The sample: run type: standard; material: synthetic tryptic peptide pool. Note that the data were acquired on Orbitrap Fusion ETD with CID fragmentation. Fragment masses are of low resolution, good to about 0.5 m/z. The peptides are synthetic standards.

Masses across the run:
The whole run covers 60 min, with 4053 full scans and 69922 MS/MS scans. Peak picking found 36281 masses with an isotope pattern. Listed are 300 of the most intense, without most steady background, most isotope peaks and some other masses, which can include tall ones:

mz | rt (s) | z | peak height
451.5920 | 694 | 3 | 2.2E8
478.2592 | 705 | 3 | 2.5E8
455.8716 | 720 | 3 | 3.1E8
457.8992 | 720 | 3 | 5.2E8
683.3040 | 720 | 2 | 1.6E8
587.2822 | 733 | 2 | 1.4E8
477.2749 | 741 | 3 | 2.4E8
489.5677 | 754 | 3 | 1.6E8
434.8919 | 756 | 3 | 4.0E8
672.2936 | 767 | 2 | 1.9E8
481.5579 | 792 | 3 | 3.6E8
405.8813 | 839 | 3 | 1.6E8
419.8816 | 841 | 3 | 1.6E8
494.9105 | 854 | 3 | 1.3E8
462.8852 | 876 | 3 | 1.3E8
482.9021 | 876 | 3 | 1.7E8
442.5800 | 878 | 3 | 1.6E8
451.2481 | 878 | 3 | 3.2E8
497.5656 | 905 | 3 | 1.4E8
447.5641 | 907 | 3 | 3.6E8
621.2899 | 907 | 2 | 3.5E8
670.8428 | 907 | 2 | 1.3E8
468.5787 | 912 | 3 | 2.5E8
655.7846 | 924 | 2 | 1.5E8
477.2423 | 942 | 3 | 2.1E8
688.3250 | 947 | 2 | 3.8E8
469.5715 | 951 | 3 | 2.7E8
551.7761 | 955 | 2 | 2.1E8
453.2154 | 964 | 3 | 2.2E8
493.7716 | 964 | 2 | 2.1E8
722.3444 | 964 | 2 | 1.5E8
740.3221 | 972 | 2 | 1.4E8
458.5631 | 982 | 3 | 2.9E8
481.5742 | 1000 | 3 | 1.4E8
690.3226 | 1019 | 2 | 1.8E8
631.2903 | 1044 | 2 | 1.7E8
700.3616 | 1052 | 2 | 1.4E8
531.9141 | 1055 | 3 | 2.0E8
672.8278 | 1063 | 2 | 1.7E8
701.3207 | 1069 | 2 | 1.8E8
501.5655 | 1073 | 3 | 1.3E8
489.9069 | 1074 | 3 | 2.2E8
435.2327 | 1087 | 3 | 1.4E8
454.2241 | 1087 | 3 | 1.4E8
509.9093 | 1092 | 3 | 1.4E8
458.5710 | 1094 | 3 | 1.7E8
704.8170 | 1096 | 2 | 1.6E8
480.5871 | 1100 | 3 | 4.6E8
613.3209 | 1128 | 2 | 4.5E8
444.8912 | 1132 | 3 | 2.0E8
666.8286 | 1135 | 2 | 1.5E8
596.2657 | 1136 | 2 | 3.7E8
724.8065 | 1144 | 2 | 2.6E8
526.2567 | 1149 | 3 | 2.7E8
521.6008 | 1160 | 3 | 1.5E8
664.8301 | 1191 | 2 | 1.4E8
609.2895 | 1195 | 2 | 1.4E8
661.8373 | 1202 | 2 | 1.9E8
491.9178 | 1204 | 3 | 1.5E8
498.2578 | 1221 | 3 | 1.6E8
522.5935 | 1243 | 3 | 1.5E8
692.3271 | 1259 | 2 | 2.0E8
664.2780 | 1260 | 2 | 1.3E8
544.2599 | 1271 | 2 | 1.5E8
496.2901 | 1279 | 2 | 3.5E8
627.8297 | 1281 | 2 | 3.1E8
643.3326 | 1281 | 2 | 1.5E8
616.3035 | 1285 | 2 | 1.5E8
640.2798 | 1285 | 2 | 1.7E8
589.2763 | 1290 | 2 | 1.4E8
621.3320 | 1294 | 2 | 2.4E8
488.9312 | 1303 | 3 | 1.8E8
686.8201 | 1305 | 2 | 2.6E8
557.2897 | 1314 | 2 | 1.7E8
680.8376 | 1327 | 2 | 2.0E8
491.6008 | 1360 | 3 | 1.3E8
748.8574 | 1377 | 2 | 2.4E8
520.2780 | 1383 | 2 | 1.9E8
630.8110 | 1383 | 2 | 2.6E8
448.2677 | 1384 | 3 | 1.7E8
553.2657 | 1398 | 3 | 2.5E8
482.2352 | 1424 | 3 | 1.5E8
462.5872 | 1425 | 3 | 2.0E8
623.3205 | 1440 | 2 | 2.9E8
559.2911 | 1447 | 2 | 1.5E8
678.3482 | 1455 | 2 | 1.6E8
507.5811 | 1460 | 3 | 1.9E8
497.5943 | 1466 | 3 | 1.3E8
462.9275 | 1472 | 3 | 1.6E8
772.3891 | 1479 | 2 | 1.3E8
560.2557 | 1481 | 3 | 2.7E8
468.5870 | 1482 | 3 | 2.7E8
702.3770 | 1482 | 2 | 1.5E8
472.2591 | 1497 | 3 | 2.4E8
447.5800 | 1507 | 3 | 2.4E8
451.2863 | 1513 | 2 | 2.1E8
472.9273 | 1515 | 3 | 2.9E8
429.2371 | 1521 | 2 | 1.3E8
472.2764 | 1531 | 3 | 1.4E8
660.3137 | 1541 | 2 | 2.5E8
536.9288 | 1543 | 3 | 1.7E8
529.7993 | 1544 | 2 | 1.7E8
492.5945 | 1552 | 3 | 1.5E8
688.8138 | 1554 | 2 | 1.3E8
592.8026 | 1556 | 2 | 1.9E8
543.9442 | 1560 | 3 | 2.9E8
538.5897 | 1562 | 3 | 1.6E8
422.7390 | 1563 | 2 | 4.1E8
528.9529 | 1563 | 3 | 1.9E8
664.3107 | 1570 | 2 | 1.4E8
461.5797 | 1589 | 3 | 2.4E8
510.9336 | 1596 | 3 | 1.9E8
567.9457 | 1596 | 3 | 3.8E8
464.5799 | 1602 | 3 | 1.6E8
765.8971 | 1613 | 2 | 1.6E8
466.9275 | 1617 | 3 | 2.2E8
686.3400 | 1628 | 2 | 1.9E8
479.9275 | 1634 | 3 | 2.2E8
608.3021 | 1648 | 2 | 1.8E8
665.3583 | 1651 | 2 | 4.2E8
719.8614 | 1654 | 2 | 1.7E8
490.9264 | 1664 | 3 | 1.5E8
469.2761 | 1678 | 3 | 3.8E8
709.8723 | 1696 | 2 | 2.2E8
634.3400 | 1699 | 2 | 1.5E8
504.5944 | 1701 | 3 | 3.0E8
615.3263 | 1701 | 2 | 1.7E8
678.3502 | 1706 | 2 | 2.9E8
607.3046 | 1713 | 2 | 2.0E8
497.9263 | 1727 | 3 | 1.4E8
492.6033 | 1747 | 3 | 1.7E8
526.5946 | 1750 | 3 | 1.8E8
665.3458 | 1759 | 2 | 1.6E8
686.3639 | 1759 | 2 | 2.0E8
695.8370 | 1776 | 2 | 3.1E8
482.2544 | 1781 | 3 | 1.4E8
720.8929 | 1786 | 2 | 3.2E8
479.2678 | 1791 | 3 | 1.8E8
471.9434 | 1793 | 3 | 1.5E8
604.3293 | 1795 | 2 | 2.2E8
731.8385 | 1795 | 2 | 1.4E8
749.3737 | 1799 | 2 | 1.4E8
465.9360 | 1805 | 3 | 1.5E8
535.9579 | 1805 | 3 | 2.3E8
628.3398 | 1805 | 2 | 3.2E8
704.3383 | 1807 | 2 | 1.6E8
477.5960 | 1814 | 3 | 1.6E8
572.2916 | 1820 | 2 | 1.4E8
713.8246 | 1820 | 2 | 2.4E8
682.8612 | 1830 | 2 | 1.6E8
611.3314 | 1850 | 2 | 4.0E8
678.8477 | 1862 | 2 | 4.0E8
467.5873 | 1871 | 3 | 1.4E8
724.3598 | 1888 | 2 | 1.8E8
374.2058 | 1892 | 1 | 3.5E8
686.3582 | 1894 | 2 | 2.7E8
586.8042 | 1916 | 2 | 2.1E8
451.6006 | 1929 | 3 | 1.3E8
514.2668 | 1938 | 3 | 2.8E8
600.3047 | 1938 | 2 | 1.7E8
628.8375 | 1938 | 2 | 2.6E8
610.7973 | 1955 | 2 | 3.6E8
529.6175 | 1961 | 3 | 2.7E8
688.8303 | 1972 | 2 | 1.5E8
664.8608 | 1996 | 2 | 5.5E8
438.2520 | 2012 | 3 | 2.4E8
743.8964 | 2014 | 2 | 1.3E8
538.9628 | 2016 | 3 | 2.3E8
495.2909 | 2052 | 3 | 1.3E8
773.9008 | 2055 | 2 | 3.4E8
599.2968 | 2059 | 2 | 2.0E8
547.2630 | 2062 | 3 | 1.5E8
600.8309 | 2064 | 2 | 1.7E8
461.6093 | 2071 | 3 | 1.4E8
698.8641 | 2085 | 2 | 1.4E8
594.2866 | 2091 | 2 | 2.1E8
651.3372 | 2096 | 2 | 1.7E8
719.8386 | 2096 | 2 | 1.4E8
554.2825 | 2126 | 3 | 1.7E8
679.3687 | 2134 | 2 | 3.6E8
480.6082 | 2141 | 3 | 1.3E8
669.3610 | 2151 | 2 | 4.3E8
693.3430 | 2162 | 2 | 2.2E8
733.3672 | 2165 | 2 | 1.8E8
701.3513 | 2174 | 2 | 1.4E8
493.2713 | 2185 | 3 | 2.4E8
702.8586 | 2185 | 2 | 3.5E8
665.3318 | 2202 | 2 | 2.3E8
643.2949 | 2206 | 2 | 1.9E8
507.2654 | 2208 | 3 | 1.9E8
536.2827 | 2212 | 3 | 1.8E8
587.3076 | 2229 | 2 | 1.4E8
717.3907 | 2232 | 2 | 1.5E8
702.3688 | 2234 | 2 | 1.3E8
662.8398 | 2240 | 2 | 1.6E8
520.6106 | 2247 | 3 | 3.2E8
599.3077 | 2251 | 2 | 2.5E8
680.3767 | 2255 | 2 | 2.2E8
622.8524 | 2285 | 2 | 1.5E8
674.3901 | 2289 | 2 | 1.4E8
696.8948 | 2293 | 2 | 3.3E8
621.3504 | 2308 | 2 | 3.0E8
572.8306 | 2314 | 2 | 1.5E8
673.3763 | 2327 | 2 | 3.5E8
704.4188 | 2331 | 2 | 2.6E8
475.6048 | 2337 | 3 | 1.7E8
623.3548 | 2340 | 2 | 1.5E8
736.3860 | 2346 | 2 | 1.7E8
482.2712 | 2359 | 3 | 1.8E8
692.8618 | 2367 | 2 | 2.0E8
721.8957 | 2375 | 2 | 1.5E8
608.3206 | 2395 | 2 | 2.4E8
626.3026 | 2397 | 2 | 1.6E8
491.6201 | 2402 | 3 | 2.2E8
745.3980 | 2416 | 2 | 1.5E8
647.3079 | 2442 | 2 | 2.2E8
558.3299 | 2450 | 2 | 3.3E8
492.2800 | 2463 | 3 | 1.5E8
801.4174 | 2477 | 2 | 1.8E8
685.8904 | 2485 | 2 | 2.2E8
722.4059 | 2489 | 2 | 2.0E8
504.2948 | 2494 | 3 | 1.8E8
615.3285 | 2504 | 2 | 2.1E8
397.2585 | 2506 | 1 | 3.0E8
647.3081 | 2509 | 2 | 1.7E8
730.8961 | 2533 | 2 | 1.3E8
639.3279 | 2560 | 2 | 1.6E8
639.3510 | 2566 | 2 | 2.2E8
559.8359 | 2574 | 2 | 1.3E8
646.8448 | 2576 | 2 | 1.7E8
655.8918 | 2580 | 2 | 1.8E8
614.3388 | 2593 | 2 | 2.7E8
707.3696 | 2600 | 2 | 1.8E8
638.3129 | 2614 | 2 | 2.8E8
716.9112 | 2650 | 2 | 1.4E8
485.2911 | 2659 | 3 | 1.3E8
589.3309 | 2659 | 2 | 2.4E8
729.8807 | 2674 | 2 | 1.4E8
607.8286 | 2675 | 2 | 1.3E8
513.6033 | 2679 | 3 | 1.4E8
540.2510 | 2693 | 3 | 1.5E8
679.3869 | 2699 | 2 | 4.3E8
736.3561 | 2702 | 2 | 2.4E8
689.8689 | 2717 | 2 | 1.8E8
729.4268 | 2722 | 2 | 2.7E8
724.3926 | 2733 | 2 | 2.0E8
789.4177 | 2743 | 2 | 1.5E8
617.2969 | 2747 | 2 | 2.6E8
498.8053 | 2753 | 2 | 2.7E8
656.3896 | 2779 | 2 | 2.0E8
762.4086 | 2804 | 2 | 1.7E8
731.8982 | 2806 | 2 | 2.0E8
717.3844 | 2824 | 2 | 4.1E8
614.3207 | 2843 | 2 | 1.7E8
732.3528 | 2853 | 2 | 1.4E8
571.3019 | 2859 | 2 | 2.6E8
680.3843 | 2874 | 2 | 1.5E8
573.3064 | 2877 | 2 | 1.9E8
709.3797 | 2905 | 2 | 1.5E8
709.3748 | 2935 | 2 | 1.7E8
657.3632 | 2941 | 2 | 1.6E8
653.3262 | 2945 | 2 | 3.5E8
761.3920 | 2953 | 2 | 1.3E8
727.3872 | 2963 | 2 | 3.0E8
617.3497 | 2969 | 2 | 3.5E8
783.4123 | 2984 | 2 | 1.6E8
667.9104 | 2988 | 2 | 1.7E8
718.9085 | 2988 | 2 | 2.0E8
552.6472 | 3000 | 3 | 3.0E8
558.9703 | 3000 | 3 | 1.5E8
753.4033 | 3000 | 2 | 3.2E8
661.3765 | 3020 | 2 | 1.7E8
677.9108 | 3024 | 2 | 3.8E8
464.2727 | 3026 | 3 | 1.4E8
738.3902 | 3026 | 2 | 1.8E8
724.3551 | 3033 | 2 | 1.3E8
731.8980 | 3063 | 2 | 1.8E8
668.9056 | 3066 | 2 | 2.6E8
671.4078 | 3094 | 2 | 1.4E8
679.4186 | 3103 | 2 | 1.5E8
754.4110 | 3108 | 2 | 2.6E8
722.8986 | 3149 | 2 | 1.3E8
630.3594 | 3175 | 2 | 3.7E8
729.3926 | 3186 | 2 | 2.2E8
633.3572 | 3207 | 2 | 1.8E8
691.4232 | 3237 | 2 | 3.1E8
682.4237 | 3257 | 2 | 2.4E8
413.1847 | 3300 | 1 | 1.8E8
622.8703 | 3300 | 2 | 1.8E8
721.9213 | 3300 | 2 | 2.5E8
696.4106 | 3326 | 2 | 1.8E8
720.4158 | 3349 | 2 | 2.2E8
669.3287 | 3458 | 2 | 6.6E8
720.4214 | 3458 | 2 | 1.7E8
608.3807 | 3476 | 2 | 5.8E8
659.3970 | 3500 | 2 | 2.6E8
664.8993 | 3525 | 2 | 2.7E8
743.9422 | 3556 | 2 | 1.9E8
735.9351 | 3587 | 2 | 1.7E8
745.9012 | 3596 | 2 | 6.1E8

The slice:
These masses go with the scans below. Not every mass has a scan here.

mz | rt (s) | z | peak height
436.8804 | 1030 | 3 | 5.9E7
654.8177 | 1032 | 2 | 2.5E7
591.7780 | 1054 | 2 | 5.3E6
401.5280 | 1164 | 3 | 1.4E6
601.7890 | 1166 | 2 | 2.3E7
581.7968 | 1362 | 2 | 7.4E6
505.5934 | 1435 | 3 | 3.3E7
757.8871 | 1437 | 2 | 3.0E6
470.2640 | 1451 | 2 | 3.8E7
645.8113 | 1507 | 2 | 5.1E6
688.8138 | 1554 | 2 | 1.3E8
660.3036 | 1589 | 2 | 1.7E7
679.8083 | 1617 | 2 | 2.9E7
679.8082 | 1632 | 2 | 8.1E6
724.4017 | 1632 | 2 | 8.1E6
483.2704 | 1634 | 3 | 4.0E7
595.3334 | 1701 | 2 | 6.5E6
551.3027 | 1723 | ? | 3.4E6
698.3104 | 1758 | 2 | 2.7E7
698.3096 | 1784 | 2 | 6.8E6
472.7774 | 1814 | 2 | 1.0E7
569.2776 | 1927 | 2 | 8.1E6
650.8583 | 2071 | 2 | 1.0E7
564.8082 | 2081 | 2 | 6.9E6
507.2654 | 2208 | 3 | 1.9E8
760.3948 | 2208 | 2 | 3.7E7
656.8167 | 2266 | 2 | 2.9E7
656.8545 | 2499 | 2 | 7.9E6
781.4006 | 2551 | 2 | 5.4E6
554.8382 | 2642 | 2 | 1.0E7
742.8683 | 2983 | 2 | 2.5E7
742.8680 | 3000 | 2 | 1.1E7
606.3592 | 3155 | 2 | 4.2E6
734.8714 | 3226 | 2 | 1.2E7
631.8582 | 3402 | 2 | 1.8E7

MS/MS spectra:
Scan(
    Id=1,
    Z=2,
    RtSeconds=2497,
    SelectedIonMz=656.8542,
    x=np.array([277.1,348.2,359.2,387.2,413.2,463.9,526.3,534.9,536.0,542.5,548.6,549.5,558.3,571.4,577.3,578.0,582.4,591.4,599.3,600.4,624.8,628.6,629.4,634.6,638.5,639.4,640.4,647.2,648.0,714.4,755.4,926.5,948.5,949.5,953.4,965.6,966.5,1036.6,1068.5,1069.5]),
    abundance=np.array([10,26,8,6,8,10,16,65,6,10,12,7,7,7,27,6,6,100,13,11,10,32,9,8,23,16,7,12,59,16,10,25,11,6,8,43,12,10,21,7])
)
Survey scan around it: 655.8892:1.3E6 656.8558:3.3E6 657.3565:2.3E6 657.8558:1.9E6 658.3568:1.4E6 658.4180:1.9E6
Peak labels: y6 (599.3), y7 +R (755.4), y9 +PL (965.6), y10 +A (1036.6), b2 +M[Oxidation]E (277.1), b3 +A (348.2), b5 +PL (558.3), b6 +R (714.4), b9 +PAA (953.4), b10 +D (1068.5), b10^2 (534.9), b11^2 +I (591.4), y4-18 (413.2), prec-18^2 (648.0), y9 13C (966.5), b10 13C (1069.5)
Likeliest peptide: M[Oxidation]EAPLRPAADIL [99%]

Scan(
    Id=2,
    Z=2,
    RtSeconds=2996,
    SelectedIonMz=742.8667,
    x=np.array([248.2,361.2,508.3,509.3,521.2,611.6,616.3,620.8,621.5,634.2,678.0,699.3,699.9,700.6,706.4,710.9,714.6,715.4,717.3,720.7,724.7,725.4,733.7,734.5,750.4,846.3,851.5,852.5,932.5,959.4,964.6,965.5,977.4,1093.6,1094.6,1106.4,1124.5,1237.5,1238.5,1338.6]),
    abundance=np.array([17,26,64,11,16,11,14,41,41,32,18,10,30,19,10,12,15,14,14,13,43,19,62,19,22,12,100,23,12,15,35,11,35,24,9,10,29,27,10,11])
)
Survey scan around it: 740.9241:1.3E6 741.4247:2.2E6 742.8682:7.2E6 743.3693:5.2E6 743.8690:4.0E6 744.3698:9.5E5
Peak labels: y2 +TK (248.2), y3 +I (361.2), y4 +F (508.3), y5 +L (621.5), y6 +E (750.4), y7 +T (851.5), y8 +L (964.6), y9 +E (1093.6), b4 (521.2), b5 +L (634.2), b8 +TEL (977.4), b9 +F (1124.5), b10 +I (1237.5), b11 +T (1338.6), b5-18 (616.3), b6-18 (717.3), b7-18 (846.3), b8-18 (959.4), b9-18 (1106.4), prec-18^2 (733.7), y4 13C (509.3), y7 13C (852.5), y8 13C (965.5), y9 13C (1094.6), b10 13C (1238.5)
Likeliest peptide: EM[Oxidation]DELTELFITK [98%]

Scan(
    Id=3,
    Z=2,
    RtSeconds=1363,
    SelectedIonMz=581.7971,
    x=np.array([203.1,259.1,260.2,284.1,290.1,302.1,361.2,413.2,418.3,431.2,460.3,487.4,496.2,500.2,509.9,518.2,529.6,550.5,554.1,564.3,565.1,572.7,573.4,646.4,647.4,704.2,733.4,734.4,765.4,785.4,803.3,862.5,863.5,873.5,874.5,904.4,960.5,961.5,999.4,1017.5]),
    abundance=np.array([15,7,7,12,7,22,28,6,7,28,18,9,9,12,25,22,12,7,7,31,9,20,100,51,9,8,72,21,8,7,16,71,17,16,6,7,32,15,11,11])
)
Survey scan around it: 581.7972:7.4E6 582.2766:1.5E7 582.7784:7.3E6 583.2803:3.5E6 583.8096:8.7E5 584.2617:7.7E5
Peak labels: y2 +PS (203.1), y3 +S (290.1), y4 +K (418.3), y7 +M[Oxidation]LS (765.4), y10^2 +PGV (509.9), b9 (873.5), b10 +S (960.5), y5-18 (487.4), y9-17 (904.4), b11^2 or y11-18^2 (529.6), prec-18^2 (572.7), b9 13C (874.5), b10 13C (961.5)
Likeliest peptide: SGPGVM[Oxidation]LSKSPS [99%]

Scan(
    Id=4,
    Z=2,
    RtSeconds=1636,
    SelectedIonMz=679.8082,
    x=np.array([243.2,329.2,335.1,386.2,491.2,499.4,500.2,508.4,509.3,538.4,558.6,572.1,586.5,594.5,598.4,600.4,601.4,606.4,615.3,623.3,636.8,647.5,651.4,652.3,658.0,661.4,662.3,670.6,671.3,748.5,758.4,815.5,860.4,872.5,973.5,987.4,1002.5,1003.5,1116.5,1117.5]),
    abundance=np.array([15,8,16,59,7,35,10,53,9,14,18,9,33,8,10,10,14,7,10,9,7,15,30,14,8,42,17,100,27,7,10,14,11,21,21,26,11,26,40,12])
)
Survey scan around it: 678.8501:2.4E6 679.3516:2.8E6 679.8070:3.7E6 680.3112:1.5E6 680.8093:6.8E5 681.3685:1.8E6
Peak labels: y3 +GD[Dehydrated]R (329.2), y4 +G (386.2), y5 +I (499.4), y6 +V (598.4), y7 +C[Carbamidomethyl] (758.4), y8 +G (815.5), y9 +G (872.5), y10 +D (987.4), y11 +E (1116.5), y12^2 +E (623.3), b2 +LE (243.2), b6 (601.4), b8 +C[Carbamidomethyl]V (860.4), b9 +I (973.5), a10 (1002.5), prec-18^2 (670.6), y5 13C (500.2), y11 13C (1117.5)
Likeliest peptide: LEEDGGC[Carbamidomethyl]VIGGD[Dehydrated]R [85%]

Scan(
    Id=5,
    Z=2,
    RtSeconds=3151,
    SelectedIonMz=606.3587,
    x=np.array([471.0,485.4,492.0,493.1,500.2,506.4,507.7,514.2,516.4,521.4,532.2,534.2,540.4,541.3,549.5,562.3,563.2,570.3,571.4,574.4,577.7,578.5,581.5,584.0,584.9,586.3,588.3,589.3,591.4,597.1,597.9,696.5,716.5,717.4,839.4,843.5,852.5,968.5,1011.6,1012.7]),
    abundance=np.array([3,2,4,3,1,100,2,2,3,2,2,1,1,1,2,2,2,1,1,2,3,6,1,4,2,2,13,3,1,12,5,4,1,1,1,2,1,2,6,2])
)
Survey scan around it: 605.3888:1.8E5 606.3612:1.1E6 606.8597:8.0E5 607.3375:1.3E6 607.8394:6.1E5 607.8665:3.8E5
Peak labels: y6 (696.5), y7 +F (843.5), y9 +PA (1011.6), y9^2 (506.4), b5 (516.4), prec-18^2 (597.1), y9 13C (1012.7)
Likeliest peptide: SLPAFPLLEPK [90%]

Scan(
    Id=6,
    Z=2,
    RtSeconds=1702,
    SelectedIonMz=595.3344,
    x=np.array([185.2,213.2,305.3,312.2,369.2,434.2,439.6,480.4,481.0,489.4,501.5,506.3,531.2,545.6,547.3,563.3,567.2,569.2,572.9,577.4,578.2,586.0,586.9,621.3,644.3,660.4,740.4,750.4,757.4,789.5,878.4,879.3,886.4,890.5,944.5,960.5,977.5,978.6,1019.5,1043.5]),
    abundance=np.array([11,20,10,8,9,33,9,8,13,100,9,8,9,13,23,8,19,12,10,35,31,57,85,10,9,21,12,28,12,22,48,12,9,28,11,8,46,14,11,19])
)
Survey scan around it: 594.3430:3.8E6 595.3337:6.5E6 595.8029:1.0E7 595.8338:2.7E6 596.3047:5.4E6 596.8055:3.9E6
Peak labels: y5 (621.3), y6 +E (750.4), y7 +Q (878.4), y7^2 (439.6), y8 +V (977.5), y8^2 (489.4), b2 +VL (213.2), b3 +V (312.2), b5 +QE (569.2), b8 +M[Oxidation]EV (944.5), b9 +V (1043.5), y8-17 (960.5), y8-18^2 (480.4), a2 (185.2), prec-18^2 (586.0), y7 13C (879.3), y8 13C (978.6)
Likeliest peptide: VLVQEM[Oxidation]EVVK [99%]

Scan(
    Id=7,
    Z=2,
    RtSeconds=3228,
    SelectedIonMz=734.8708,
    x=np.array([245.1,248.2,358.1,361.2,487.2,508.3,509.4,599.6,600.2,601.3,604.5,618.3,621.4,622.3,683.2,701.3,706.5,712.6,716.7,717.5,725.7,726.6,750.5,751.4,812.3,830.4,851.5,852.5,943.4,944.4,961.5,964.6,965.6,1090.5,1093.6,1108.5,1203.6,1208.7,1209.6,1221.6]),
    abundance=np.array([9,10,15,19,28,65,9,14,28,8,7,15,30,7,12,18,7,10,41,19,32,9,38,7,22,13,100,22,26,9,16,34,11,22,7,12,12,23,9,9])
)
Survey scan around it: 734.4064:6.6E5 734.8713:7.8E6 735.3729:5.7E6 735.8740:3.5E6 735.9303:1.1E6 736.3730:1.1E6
Compared with scan 2, this peptide measures about 15.99 Da lighter. Shared peaks include that scan's y2, y3, y4, y5, y6, y7, y8 and y9. Moved by the same mass: scan 2's b5 to 618.3, b8 to 961.5, b9 to 1108.5, b10 to 1221.6.
Peak labels: y2 +TK (248.2), y3 +I (361.2), y4 +F (508.3), y5 +L (621.4), y6 +E (750.5), y7 +T (851.5), y8 +L (964.6), y9 +E (1093.6), y10 +D (1208.7), b5 (618.3), b8 +TEL (961.5), b9 +F (1108.5), b10 +I (1221.6), y5-17 (604.5), b3-18 (358.1), b4-18 (487.2), b5-18 (600.2), b6-18 (701.3), b7-18 (830.4), b8-18 (943.4), b9-18 (1090.5), b10-18 (1203.6), prec-18^2 (725.7), y4 13C (509.4), b5-18 13C (601.3), y5 13C (622.3), y6 13C (751.4), y7 13C (852.5), b8-18 13C (944.4), y8 13C (965.6), y10 13C (1209.6)
Likeliest peptide: EMDELTELFITK [99%]

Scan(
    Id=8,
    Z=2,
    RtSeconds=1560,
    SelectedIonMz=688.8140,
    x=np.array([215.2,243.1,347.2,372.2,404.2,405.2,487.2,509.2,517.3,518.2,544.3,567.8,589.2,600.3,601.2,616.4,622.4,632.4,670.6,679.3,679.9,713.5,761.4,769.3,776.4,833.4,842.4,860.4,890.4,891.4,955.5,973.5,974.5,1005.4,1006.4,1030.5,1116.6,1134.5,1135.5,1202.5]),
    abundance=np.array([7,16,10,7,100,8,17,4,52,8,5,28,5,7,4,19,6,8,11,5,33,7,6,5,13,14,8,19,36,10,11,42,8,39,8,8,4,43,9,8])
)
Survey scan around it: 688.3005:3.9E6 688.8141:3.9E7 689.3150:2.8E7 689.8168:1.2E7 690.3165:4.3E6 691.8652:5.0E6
Relative to scan 4, this peptide measures about 18.01 Da heavier. Shared peaks include that scan's b2, b6, b8 and b9. Moved by the same mass: scan 4's y3 to 347.2, y4 to 404.2, y5 to 517.3, y6 to 616.4, y7 to 776.4.
Peak labels: y3 +GDR (347.2), y4 +G (404.2), y5 +I (517.3), y6 +V (616.4), y7 +C[Carbamidomethyl] (776.4), y8 +G (833.4), y9 +G (890.4), y10 +D (1005.4), y11 +E (1134.5), y11^2 (567.8), y12^2 +E (632.4), b2 +LE (243.1), b3 +E (372.2), b4 +D (487.2), b5 +G (544.3), b6 +G (601.2), b7 +C[Carbamidomethyl] (761.4), b8 +V (860.4), b9 +I (973.5), b10 +G (1030.5), b12 +GD (1202.5), y11-18 (1116.6), b8-18 (842.4), b9-18 (955.5), a2 (215.2), prec-18^2 (679.9), y4 13C (405.2), y5 13C (518.2), y9 13C (891.4), b9 13C (974.5), y10 13C (1006.4), y11 13C (1135.5)
Likeliest peptide: LEEDGGC[Carbamidomethyl]VIGGDR [99%]

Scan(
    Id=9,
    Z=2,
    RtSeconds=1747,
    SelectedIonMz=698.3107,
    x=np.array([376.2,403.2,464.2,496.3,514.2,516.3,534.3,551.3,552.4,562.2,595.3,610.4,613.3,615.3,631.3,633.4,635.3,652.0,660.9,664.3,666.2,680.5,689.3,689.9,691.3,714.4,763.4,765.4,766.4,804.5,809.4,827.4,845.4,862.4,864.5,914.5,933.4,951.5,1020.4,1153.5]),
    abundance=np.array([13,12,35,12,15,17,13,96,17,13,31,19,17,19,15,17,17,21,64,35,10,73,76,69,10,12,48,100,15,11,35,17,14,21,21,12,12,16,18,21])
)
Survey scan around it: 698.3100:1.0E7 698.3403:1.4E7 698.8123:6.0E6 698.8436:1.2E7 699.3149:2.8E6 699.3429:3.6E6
Peak labels: y5 (562.2), y6 +E (691.3), y7 +L (804.5), y8 +E (933.4), y9 +S (1020.4), b3 +M[Oxidation]DL (376.2), b10^2 (610.4), b11^2 +T (660.9), prec-18^2 (689.3)
Likeliest peptide: M[Oxidation]DLSELERDNTG [99%]

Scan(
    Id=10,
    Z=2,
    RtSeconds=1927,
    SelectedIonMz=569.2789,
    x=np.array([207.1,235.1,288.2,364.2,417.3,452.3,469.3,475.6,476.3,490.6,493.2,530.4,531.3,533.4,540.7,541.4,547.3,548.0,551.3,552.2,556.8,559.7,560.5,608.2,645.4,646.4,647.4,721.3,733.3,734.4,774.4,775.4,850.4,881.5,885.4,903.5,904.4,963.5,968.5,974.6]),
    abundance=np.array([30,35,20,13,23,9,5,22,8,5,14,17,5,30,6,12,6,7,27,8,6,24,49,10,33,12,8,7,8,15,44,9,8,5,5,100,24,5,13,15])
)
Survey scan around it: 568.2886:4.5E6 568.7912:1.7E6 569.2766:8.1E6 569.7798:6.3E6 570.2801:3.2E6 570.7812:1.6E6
Peak labels: y2 +LR (288.2), y3 +E (417.3), y4 +L (530.4), y5 +D (645.4), y6 +E (774.4), y7 +E (903.5), y7^2 (452.3), y8 +A (974.6), b2 +YA (235.1), b3 +E (364.2), b4 +E (493.2), b5 +D (608.2), b6 +L (721.3), b7 +E (850.4), b8 +L (963.5), y7-18 (885.4), a2 (207.1), prec-18^2 (560.5), y4 13C (531.3), y5 13C (646.4), y6 13C (775.4), y7 13C (904.4)
Likeliest peptide: YAEEDLELR [99%]

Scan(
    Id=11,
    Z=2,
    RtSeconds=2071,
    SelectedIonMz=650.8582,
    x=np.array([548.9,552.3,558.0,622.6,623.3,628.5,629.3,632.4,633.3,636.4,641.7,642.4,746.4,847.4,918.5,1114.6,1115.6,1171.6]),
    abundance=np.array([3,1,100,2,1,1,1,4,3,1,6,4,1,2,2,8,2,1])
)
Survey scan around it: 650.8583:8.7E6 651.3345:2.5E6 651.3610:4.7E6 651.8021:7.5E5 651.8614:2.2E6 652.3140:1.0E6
Peak labels: y8 (918.5), y10 +PV (1114.6), y10^2 (558.0), y10-18^2 (548.9), y10 13C (1115.6)
Likeliest peptide: SVPVATVELEEK [90%]

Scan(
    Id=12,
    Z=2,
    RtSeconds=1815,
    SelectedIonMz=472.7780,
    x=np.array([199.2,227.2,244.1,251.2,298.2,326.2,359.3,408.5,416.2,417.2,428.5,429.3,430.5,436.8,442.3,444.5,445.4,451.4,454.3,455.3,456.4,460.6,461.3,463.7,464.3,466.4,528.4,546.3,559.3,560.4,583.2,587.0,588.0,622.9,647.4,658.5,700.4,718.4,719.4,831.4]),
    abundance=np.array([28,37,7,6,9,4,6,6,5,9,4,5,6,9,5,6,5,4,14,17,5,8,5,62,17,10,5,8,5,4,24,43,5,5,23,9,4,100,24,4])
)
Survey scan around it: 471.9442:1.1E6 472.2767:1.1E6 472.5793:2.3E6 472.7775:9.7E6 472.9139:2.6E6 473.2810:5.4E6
Peak labels: y3 +IER (417.2), y4 +E (546.3), y5 +T (647.4), y6 +A (718.4), y7 +L (831.4), y7^2 (416.2), b2 +LL (227.2), b3 +A (298.2), y6-18 (700.4), a2 (199.2), prec-18^2 (463.7), y6 13C (719.4)
Likeliest peptide: LLATEIER [99%]

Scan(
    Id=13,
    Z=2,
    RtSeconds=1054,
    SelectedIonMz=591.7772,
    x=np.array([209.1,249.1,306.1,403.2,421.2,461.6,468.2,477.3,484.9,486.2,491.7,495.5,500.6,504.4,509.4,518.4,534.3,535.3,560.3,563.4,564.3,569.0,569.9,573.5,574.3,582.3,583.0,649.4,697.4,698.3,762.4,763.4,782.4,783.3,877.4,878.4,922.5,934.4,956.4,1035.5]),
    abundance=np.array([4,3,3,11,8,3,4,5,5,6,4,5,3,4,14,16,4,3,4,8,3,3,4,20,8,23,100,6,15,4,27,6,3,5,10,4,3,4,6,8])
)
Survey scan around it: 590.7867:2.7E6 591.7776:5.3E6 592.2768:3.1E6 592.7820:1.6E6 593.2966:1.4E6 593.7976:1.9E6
Peak labels: y2 +TE (249.1), y4 +DG (421.2), y5 +I (534.3), b2 +AH (209.1), b7 (649.4), b8 +I (762.4), b10 +DG (934.4), b11 +T (1035.5), b11^2 (518.4), y4-18 (403.2), y10-18 (956.4), b6-18 (560.3), b11-18^2 (509.4), y9 or b9 (877.4), prec-18^2 (583.0), b8 13C (763.4)
Likeliest peptide: AHPASNAIDGTE [99%]

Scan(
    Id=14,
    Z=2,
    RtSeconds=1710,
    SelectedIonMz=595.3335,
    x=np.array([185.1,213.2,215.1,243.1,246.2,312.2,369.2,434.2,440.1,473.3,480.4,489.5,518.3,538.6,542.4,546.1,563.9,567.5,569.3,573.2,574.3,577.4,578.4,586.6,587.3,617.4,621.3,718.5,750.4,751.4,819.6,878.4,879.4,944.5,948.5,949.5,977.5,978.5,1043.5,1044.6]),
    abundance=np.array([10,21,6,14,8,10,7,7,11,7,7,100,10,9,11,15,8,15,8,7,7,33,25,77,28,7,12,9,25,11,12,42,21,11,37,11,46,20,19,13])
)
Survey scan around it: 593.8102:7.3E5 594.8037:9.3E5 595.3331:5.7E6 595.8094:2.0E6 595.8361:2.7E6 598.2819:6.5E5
The same precursor as scan 6 and at about the same time. Shared peaks include that scan's b5, b8, b9, y5, y6, y7, y8 and y8^2.
Peak labels: y2 +VK (246.2), y5 +M[Oxidation]EV (621.3), y6 +E (750.4), y7 +Q (878.4), y8 +V (977.5), y8^2 (489.5), y9^2 +L (546.1), b2 +VL (213.2), b3 +V (312.2), b5 +QE (569.3), b8 +M[Oxidation]EV (944.5), b9 +V (1043.5), y8-18^2 (480.4), a2 (185.1), prec-18^2 (586.6), y6 13C (751.4), y7 13C (879.4), y8 13C (978.5), b9 13C (1044.6)
Likeliest peptide: VLVQEM[Oxidation]EVVK [99%]

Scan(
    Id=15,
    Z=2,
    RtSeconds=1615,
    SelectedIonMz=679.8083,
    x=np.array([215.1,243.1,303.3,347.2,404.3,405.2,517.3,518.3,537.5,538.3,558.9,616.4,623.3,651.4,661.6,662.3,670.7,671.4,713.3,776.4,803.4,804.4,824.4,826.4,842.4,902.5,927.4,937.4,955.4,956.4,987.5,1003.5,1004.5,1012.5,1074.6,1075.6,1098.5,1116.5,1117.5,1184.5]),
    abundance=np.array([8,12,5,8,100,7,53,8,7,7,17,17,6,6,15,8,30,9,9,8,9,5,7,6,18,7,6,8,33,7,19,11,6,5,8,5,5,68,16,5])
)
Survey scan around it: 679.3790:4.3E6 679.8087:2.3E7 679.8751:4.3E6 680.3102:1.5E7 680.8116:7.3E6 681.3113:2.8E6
Same precursor as scan 4 and at about the same time. A modification may sit on another residue here, which would move the fragments between the two sites. The peaks in common include that scan's b2, y10, y11 and y12^2.
Peak labels: y3 +GDR (347.2), y4 +G (404.3), y5 +I (517.3), y6 +V (616.4), y7 +C[Carbamidomethyl] (776.4), y10 +D[Dehydrated]GG (987.5), y11 +E (1116.5), y11^2 (558.9), y12^2 +E (623.3), b2 +LE (243.1), b8 (842.4), b9 +I (955.4), b10 +G (1012.5), b12 +GD (1184.5), y11-18 (1098.5), b8-18 (824.4), b9-18 (937.4), a2 (215.1), a9 (927.4), prec-18^2 (670.7), y4 13C (405.2), y5 13C (518.3), b9 13C (956.4), y11 13C (1117.5)
Likeliest peptide: LEED[Dehydrated]GGC[Carbamidomethyl]VIGGDR [85%]

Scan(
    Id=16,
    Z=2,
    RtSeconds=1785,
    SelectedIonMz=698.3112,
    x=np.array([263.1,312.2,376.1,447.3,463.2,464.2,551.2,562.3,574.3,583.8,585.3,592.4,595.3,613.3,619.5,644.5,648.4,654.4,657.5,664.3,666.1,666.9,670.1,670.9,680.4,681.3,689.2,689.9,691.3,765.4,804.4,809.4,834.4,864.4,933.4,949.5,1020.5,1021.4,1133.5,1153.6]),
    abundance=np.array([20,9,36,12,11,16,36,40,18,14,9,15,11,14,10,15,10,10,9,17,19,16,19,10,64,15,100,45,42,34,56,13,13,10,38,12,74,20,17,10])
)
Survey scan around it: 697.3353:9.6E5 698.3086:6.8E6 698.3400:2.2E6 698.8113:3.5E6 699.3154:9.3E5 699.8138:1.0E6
The same precursor as scan 9. Shared peaks include that scan's b3, y5, y6, y7, y8 and y9.
Peak labels: y5 (562.3), y6 +E (691.3), y7 +L (804.4), y8 +E (933.4), y9 +S (1020.5), y10 +L (1133.5), b2 +M[Oxidation]D (263.1), b3 +L (376.1), b4 +S (463.2), b7 +ELE (834.4), b5-18 (574.3), prec-18^2 (689.2), y9 13C (1021.4)
Likeliest peptide: M[Oxidation]DLSELERDNTG [98%]

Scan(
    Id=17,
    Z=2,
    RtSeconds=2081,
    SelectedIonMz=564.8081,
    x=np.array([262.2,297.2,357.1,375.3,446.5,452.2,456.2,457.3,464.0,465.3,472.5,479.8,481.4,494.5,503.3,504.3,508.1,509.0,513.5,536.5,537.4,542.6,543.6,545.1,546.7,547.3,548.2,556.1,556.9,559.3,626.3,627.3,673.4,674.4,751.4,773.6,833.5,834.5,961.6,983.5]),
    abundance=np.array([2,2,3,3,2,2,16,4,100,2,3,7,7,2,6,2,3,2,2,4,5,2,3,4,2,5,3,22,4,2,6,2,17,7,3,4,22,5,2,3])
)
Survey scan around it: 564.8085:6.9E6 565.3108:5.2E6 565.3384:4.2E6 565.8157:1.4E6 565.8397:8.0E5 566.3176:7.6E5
Peak labels: y2 +SR (262.2), y3 +L (375.3), y5 +GA (503.3), y7 +GL (673.4), y10^2 +PGV (464.0), b4 (357.1), b5 +V (456.2), b7 +GL (626.3), prec-18^2 (556.1), b5 13C (457.3), y5 13C (504.3), b7 13C (627.3), y7 13C (674.4)
Likeliest peptide: SDPGVGLGALSR [99%]

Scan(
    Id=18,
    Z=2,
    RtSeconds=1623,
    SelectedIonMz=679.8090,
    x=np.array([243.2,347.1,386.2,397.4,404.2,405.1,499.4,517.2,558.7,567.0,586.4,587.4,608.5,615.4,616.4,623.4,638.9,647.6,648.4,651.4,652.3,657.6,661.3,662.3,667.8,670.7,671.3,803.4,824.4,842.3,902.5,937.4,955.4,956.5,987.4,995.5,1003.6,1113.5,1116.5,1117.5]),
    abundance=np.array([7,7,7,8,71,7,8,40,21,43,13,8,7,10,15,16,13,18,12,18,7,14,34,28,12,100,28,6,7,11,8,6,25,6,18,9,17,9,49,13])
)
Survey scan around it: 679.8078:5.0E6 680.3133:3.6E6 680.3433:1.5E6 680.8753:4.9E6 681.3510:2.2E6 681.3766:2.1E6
Same precursor as scan 15 and at about the same time. Shared peaks include that scan's y3, y4, y5, y6, y10, y11, y11^2 and y12^2.
Peak labels: y3 +GDR (347.1), y4 +G (404.2), y5 +I (517.2), y6 +V (616.4), y10 (987.4), y11 +E (1116.5), y11^2 (558.7), y12^2 +E (623.4), b2 +LE (243.2), b8 (842.3), b9 +I (955.4), y4-18 (386.2), b8-18 (824.4), b9-18 (937.4), prec-18^2 (670.7), y4 13C (405.1), b9 13C (956.5), y11 13C (1117.5)
Likeliest peptide: LEED[Dehydrated]GGC[Carbamidomethyl]VIGGDR [80%]

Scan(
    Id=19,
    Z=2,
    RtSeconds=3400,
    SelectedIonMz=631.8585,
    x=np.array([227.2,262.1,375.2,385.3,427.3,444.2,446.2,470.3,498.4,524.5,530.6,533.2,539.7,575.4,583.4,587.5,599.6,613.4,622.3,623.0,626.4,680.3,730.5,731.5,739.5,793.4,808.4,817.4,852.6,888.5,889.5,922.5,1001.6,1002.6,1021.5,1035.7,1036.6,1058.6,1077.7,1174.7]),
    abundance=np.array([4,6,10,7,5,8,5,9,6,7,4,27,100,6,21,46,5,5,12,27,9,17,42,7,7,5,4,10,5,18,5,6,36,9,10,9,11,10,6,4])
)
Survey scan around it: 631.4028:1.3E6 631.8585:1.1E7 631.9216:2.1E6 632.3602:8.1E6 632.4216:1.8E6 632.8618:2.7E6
Peak labels: y3 +GDA (262.1), y4 +L (375.2), y5 +A (446.2), y6 +S (533.2), y7 +F (680.3), y8 +L (793.4), y10 +LD (1021.5), y11^2 +K (575.4), b4 (470.3), b5 +L (583.4), b6 +F (730.5), b7 +S (817.4), b8 +A (888.5), b9 +L (1001.6), b10 +G (1058.6), b11^2 +D (587.5), prec-18^2 (623.0), b6 13C (731.5), b8 13C (889.5), b9 13C (1002.6)
Likeliest peptide: IKLDLFSALGDA [99%]

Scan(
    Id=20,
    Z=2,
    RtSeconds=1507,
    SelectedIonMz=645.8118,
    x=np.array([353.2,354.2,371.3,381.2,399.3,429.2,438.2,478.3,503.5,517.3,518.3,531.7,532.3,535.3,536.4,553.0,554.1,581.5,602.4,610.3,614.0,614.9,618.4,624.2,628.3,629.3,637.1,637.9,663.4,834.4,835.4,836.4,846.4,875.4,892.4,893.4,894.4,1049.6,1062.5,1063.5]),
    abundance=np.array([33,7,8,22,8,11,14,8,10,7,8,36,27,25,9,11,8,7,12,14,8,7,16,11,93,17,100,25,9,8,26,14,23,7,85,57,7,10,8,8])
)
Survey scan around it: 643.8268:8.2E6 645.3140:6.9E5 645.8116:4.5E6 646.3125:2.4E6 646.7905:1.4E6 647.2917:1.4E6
Peak labels: y4 (478.3), y5 +G (535.3), y6 +Q (663.4), y8 +GD (835.4), y9 +G (892.4), y10^2 +I (503.5), y11 +G (1062.5), y11^2 (531.7), y12^2 +V (581.5), b4 (399.3), b7 +GGD (628.3), y5-18 (517.3), y5-17 (518.3), y9-17 (875.4), b5-18 (438.2), b7-18 (610.3), a4 (371.3), y3 or b4-18 (381.2), prec-18^2 (637.1), y5 13C (536.4), b7 13C (629.3), y8 13C (836.4), y9 13C (893.4)
Likeliest peptide: EVGIGGDQGPHD[Dehydrated]K [85%]

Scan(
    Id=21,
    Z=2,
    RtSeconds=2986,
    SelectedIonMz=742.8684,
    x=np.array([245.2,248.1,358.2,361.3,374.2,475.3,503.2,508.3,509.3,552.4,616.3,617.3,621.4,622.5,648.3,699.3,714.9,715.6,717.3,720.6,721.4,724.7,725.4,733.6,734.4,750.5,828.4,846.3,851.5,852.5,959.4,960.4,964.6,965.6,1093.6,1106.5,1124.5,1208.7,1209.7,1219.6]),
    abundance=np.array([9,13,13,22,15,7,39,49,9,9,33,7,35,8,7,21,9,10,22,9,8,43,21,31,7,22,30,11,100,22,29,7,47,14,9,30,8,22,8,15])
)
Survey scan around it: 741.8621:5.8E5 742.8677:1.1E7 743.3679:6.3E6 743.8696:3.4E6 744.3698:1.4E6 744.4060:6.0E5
Same precursor as scan 2 and at about the same time. Shared peaks include scan 2's y2, y3, y4, y5, y6, y7, y8 and y9.
Peak labels: y2 +TK (248.1), y3 +I (361.3), y4 +F (508.3), y5 +L (621.4), y6 +E (750.5), y7 +T (851.5), y8 +L (964.6), y9 +E (1093.6), y10 +D (1208.7), b9 (1124.5), b3-18 (374.2), b4-18 (503.2), b5-18 (616.3), b6-18 (717.3), b7-18 (846.3), b8-18 (959.4), b9-18 (1106.5), b10-18 (1219.6), prec-18^2 (733.6), y4 13C (509.3), b5-18 13C (617.3), y5 13C (622.5), y7 13C (852.5), y8 13C (965.6), y10 13C (1209.7)
Likeliest peptide: EM[Oxidation]DELTELFITK [99%]

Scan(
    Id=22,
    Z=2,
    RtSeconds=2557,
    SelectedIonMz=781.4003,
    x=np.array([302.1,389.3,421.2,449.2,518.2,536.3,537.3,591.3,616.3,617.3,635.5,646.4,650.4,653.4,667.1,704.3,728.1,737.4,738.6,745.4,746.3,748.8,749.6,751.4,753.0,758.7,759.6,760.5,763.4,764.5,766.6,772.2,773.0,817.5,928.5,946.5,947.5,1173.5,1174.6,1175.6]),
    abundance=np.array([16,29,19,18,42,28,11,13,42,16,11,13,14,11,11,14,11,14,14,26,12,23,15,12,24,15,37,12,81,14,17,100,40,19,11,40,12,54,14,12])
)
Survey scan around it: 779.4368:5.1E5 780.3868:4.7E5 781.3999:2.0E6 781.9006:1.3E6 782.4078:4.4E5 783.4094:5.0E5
Peak labels: y3 +LTR (389.3), y5 +SD (591.3), y7 +LL (817.5), y8 +E (946.5), y10 +ND (1175.6), b5 (616.3), b6 +E (745.4), b10 (1173.5), y8-18 (928.5), prec-18^2 (772.2), b5 13C (617.3), b6 13C (746.3), y8 13C (947.5), b10 13C (1174.6)
Likeliest peptide: [Acetyl]-STRNDELLSDLTR [75%]

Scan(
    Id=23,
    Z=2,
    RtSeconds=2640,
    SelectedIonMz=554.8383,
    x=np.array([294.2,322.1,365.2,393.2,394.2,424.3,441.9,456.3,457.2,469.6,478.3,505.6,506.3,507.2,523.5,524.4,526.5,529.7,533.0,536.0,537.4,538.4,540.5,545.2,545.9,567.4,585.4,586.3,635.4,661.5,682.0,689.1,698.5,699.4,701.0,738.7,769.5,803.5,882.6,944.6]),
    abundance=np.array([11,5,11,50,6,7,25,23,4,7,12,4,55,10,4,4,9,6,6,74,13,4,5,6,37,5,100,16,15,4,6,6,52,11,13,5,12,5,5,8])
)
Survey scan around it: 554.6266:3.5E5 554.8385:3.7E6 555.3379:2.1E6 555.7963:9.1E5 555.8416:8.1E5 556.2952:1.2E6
Peak labels: no ion series assigned
Likeliest peptide: not identified

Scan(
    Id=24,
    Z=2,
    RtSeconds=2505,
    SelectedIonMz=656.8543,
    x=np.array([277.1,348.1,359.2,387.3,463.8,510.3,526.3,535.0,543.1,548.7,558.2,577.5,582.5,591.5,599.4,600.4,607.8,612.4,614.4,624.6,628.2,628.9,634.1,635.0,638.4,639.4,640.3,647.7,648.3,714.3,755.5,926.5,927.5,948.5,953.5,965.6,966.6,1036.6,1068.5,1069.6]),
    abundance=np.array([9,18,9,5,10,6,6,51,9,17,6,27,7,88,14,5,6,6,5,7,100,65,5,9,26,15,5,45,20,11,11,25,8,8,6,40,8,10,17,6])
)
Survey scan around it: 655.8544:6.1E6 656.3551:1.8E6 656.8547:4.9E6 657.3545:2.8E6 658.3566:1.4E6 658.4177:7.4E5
The same precursor as scan 1 and at about the same time. Shared peaks include scan 1's b9, b10, b10^2, b11^2, y6, y7, y9 and y10.
Peak labels: y6 (599.4), y7 +R (755.5), y9 +PL (965.6), y10 +A (1036.6), b2 +M[Oxidation]E (277.1), b3 +A (348.1), b5 +PL (558.2), b6 +R (714.3), b9 +PAA (953.5), b10 +D (1068.5), b10^2 (535.0), b11^2 +I (591.5), y9-17 (948.5), prec-18^2 (647.7), y6 13C (600.4), y9 13C (966.6), b10 13C (1069.6)
Likeliest peptide: M[Oxidation]EAPLRPAADIL [99%]

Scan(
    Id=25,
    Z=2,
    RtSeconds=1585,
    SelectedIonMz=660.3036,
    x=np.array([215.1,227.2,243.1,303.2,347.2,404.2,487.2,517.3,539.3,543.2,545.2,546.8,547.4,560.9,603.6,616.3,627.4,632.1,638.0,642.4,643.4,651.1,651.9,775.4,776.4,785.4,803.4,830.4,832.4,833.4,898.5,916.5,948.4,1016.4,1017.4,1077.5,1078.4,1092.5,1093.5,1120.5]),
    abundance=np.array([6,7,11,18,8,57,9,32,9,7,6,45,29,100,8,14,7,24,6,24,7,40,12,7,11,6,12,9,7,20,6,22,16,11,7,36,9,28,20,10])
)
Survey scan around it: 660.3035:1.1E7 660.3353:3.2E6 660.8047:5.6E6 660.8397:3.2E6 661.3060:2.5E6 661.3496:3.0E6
Relative to scan 8, this peptide measures about 57.02 Da lighter. Recurring here: scan 8's b2, b4, y3, y4, y5 and y6. Shifted by that mass: scan 8's b8 to 803.4, b9 to 916.5, y8 to 776.4, y9 to 833.4, y10 to 948.4.
Peak labels: y3 +GDR (347.2), y4 +G (404.2), y5 +I (517.3), y6 +V (616.3), y8 +GC (776.4), y9 +G (833.4), y10 +D (948.4), y11 +E (1077.5), y11^2 (539.3), b2 +LE (243.1), b4 +ED (487.2), b8 (803.4), b9 +I (916.5), b8-18 (785.4), b9-18 (898.5), a2 (215.1), a8 (775.4), prec-18^2 (651.1), y11 13C (1078.4)
Likeliest peptide: LEEDGGCVIGGDR [99%]

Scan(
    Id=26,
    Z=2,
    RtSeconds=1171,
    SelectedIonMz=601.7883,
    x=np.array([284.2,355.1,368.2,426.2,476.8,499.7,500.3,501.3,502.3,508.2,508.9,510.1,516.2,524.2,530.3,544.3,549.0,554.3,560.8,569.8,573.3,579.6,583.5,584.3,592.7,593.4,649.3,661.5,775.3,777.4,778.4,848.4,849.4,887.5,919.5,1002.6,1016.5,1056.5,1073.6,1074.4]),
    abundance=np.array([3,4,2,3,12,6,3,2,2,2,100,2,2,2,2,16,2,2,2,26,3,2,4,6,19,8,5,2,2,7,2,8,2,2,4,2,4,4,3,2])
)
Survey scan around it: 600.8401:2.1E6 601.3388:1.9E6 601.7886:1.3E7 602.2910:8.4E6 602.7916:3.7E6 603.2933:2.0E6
Peak labels: y4 (502.3), y5 +F (649.3), y6 +Q (777.4), y7 +A (848.4), y9 +PA (1016.5), y9^2 (508.9), y10^2 +A (544.3), b5 (426.2), b6 +Q (554.3), b10 (1056.5), prec-18^2 (592.7), y6 13C (778.4), y7 13C (849.4)
Likeliest peptide: DAPAAQFM[Oxidation]AHK [99%]

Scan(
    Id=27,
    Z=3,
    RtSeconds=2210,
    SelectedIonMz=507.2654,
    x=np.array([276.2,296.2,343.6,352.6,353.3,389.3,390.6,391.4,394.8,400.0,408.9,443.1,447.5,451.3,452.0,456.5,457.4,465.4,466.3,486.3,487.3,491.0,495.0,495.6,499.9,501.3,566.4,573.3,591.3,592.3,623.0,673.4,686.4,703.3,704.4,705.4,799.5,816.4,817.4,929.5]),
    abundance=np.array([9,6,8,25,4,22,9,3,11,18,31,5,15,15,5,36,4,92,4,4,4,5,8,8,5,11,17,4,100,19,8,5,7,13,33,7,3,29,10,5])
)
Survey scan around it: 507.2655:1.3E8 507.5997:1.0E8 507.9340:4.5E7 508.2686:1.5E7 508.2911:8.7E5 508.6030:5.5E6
Peak labels: y2 +TR (276.2), y3 +L (389.3), y5 +SD (591.3), y5^2 (296.2), y6 +L (704.4), b6 (703.3), b7 +L (816.4), b7^2 (408.9), b8^2 +L (465.4), b10^2 +SD (566.4), b11^2 +L (623.0), b12^2 +T (673.4), y4-18 (486.3), y5-18 (573.3), b8-18^2 (456.5), b9-18^2 (499.9), y6^2 or b6^2 (352.6), prec-18^3 (501.3), y5 13C (592.3), y6 13C (705.4)
Likeliest peptide: STRNDELLSDLTR [99%]

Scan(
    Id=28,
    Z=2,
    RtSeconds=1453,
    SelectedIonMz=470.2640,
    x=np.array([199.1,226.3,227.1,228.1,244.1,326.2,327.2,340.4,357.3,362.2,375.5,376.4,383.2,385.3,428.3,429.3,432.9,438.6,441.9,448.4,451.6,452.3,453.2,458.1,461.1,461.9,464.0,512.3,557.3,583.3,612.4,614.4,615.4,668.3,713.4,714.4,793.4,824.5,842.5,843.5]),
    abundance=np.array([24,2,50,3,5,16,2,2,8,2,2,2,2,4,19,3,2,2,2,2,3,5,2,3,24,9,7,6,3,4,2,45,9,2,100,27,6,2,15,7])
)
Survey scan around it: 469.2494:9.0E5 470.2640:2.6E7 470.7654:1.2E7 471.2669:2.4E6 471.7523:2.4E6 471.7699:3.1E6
Peak labels: y3 +PLK (357.3), y4 +A (428.3), y5 +E (557.3), y6 +G (614.4), y7 +V (713.4), y8 +E (842.5), b2 +PE (227.1), b3 +V (326.2), b4 +G (383.2), b5 +E (512.3), b6 +A (583.3), b8 +PL (793.4), y8-18 (824.5), a2 (199.1), prec-18^2 (461.1), y4 13C (429.3), y6 13C (615.4), y7 13C (714.4), y8 13C (843.5)
Likeliest peptide: PEVGEAPLK [99%]

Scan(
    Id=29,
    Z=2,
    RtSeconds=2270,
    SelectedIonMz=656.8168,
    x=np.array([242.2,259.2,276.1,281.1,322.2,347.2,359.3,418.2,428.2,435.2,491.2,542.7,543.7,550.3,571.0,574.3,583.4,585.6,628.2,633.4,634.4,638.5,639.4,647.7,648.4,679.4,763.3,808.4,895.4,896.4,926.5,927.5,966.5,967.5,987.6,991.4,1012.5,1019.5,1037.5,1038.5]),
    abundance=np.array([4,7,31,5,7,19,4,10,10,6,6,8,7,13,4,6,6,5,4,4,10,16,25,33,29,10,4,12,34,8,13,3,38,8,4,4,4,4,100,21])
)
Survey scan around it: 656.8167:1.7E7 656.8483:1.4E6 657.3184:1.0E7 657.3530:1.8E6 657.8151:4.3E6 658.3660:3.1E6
Peak labels: y2 +FR (322.2), y3 +I (435.2), y4 +D (550.3), y5 +E (679.4), y6 +E (808.4), y7 +S (895.4), y8 +A (966.5), y9 +A (1037.5), y10^2 +Q (583.4), b2 +FQ (276.1), b3 +A (347.2), b4 +A (418.2), b6 +SE (634.4), b7 +E (763.3), b9 +DI (991.4), y9-18 (1019.5), y10-18^2 (574.3), b2-17 (259.2), prec-18^2 (647.7), y7 13C (896.4), y8 13C (967.5), y9 13C (1038.5)
Likeliest peptide: FQAASEEDIFR [99%]

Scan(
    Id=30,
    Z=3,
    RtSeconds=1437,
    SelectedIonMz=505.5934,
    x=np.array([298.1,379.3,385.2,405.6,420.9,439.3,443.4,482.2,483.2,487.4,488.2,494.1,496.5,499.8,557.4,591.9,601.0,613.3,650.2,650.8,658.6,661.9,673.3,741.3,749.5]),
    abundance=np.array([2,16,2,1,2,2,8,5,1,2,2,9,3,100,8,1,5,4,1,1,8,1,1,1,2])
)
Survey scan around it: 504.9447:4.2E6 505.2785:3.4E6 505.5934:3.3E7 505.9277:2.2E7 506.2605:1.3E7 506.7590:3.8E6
Peak labels: y6^2 (379.3), y7^2 +Q (443.4), y9^2 +DL (557.4), y10^2 +S (601.0), y11^2 +D (658.6), b6-17 (613.3)
Likeliest peptide: QADSDLQPLRSER [99%]

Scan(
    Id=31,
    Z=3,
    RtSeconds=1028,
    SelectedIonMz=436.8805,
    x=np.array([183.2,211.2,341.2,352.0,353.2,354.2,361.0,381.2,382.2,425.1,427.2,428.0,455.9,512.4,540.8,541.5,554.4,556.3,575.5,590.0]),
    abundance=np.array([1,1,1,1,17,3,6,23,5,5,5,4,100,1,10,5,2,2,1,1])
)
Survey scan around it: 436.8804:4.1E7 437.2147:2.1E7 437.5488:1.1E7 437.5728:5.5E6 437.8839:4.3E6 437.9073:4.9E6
Peak labels: y8^2 (427.2), y11^2 +GIG (540.8), y11^3 (361.0), b4-18 or y3-18 (381.2), y9^2 or b10^2 (455.9)
Likeliest peptide: EVGIGGDQGPHDK [90%]

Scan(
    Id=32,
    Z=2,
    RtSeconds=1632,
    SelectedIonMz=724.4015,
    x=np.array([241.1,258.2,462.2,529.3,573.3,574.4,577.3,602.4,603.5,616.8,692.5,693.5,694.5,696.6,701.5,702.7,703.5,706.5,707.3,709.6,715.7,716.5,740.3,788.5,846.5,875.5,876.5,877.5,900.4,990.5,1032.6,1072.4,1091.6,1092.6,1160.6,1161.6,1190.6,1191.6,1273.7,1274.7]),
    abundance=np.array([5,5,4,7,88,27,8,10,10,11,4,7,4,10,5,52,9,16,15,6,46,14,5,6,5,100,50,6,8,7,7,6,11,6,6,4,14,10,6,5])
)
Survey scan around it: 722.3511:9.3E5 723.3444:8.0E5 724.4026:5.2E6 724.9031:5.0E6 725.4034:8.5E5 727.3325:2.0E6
Peak labels: y5 (602.4), y6 +V (701.5), y7 +S (788.5), y8 +S (875.5), y9 +D (990.5), y10 +T (1091.6), y11 +V (1190.6), b2 +TR (258.2), b5 +VTD (573.3), b8 +SSV (846.5), b10 +SV (1032.6), b11 +Q (1160.6), b12 +L (1273.7), b2-17 (241.1), prec-18^2 (715.7), b5 13C (574.4), y8 13C (876.5), y10 13C (1092.6), b11 13C (1161.6), y11 13C (1191.6), b12 13C (1274.7)
Likeliest peptide: TRVTDSSVSVQLR [99%]

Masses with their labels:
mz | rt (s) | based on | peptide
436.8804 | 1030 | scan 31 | EVGIGGDQGPHDK
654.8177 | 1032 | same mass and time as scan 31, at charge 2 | EVGIGGDQGPHDK
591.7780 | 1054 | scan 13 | AHPASNAIDGTE
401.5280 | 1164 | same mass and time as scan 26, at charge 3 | DAPAAQFM[Oxidation]AHK
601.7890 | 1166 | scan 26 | DAPAAQFM[Oxidation]AHK
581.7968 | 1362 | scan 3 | SGPGVM[Oxidation]LSKSPS
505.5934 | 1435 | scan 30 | QADSDLQPLRSER
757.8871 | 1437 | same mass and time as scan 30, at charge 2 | QADSDLQPLRSER
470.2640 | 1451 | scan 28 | PEVGEAPLK
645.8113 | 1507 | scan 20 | EVGIGGDQGPHD[Dehydrated]K
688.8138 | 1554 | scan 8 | LEEDGGC[Carbamidomethyl]VIGGDR
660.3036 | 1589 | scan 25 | LEEDGGCVIGGDR
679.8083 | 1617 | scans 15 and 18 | LEED[Dehydrated]GGC[Carbamidomethyl]VIGGDR
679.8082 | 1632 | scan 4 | LEEDGGC[Carbamidomethyl]VIGGD[Dehydrated]R
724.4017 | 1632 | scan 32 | TRVTDSSVSVQLR
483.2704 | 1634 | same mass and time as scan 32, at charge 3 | TRVTDSSVSVQLR
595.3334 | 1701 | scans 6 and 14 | VLVQEM[Oxidation]EVVK
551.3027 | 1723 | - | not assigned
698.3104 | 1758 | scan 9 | M[Oxidation]DLSELERDNTG
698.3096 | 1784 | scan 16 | M[Oxidation]DLSELERDNTG
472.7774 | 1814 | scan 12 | LLATEIER
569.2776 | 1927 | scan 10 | YAEEDLELR
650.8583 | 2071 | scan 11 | SVPVATVELEEK
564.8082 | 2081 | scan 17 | SDPGVGLGALSR
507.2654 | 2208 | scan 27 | STRNDELLSDLTR
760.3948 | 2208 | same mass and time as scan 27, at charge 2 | STRNDELLSDLTR
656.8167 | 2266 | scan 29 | FQAASEEDIFR
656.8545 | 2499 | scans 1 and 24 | M[Oxidation]EAPLRPAADIL
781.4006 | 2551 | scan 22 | [Acetyl]-STRNDELLSDLTR (uncertain)
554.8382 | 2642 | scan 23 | not assigned
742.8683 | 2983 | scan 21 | EM[Oxidation]DELTELFITK
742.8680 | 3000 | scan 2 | EM[Oxidation]DELTELFITK
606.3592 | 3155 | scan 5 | SLPAFPLLEPK
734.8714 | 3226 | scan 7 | EMDELTELFITK
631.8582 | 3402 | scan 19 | IKLDLFSALGDA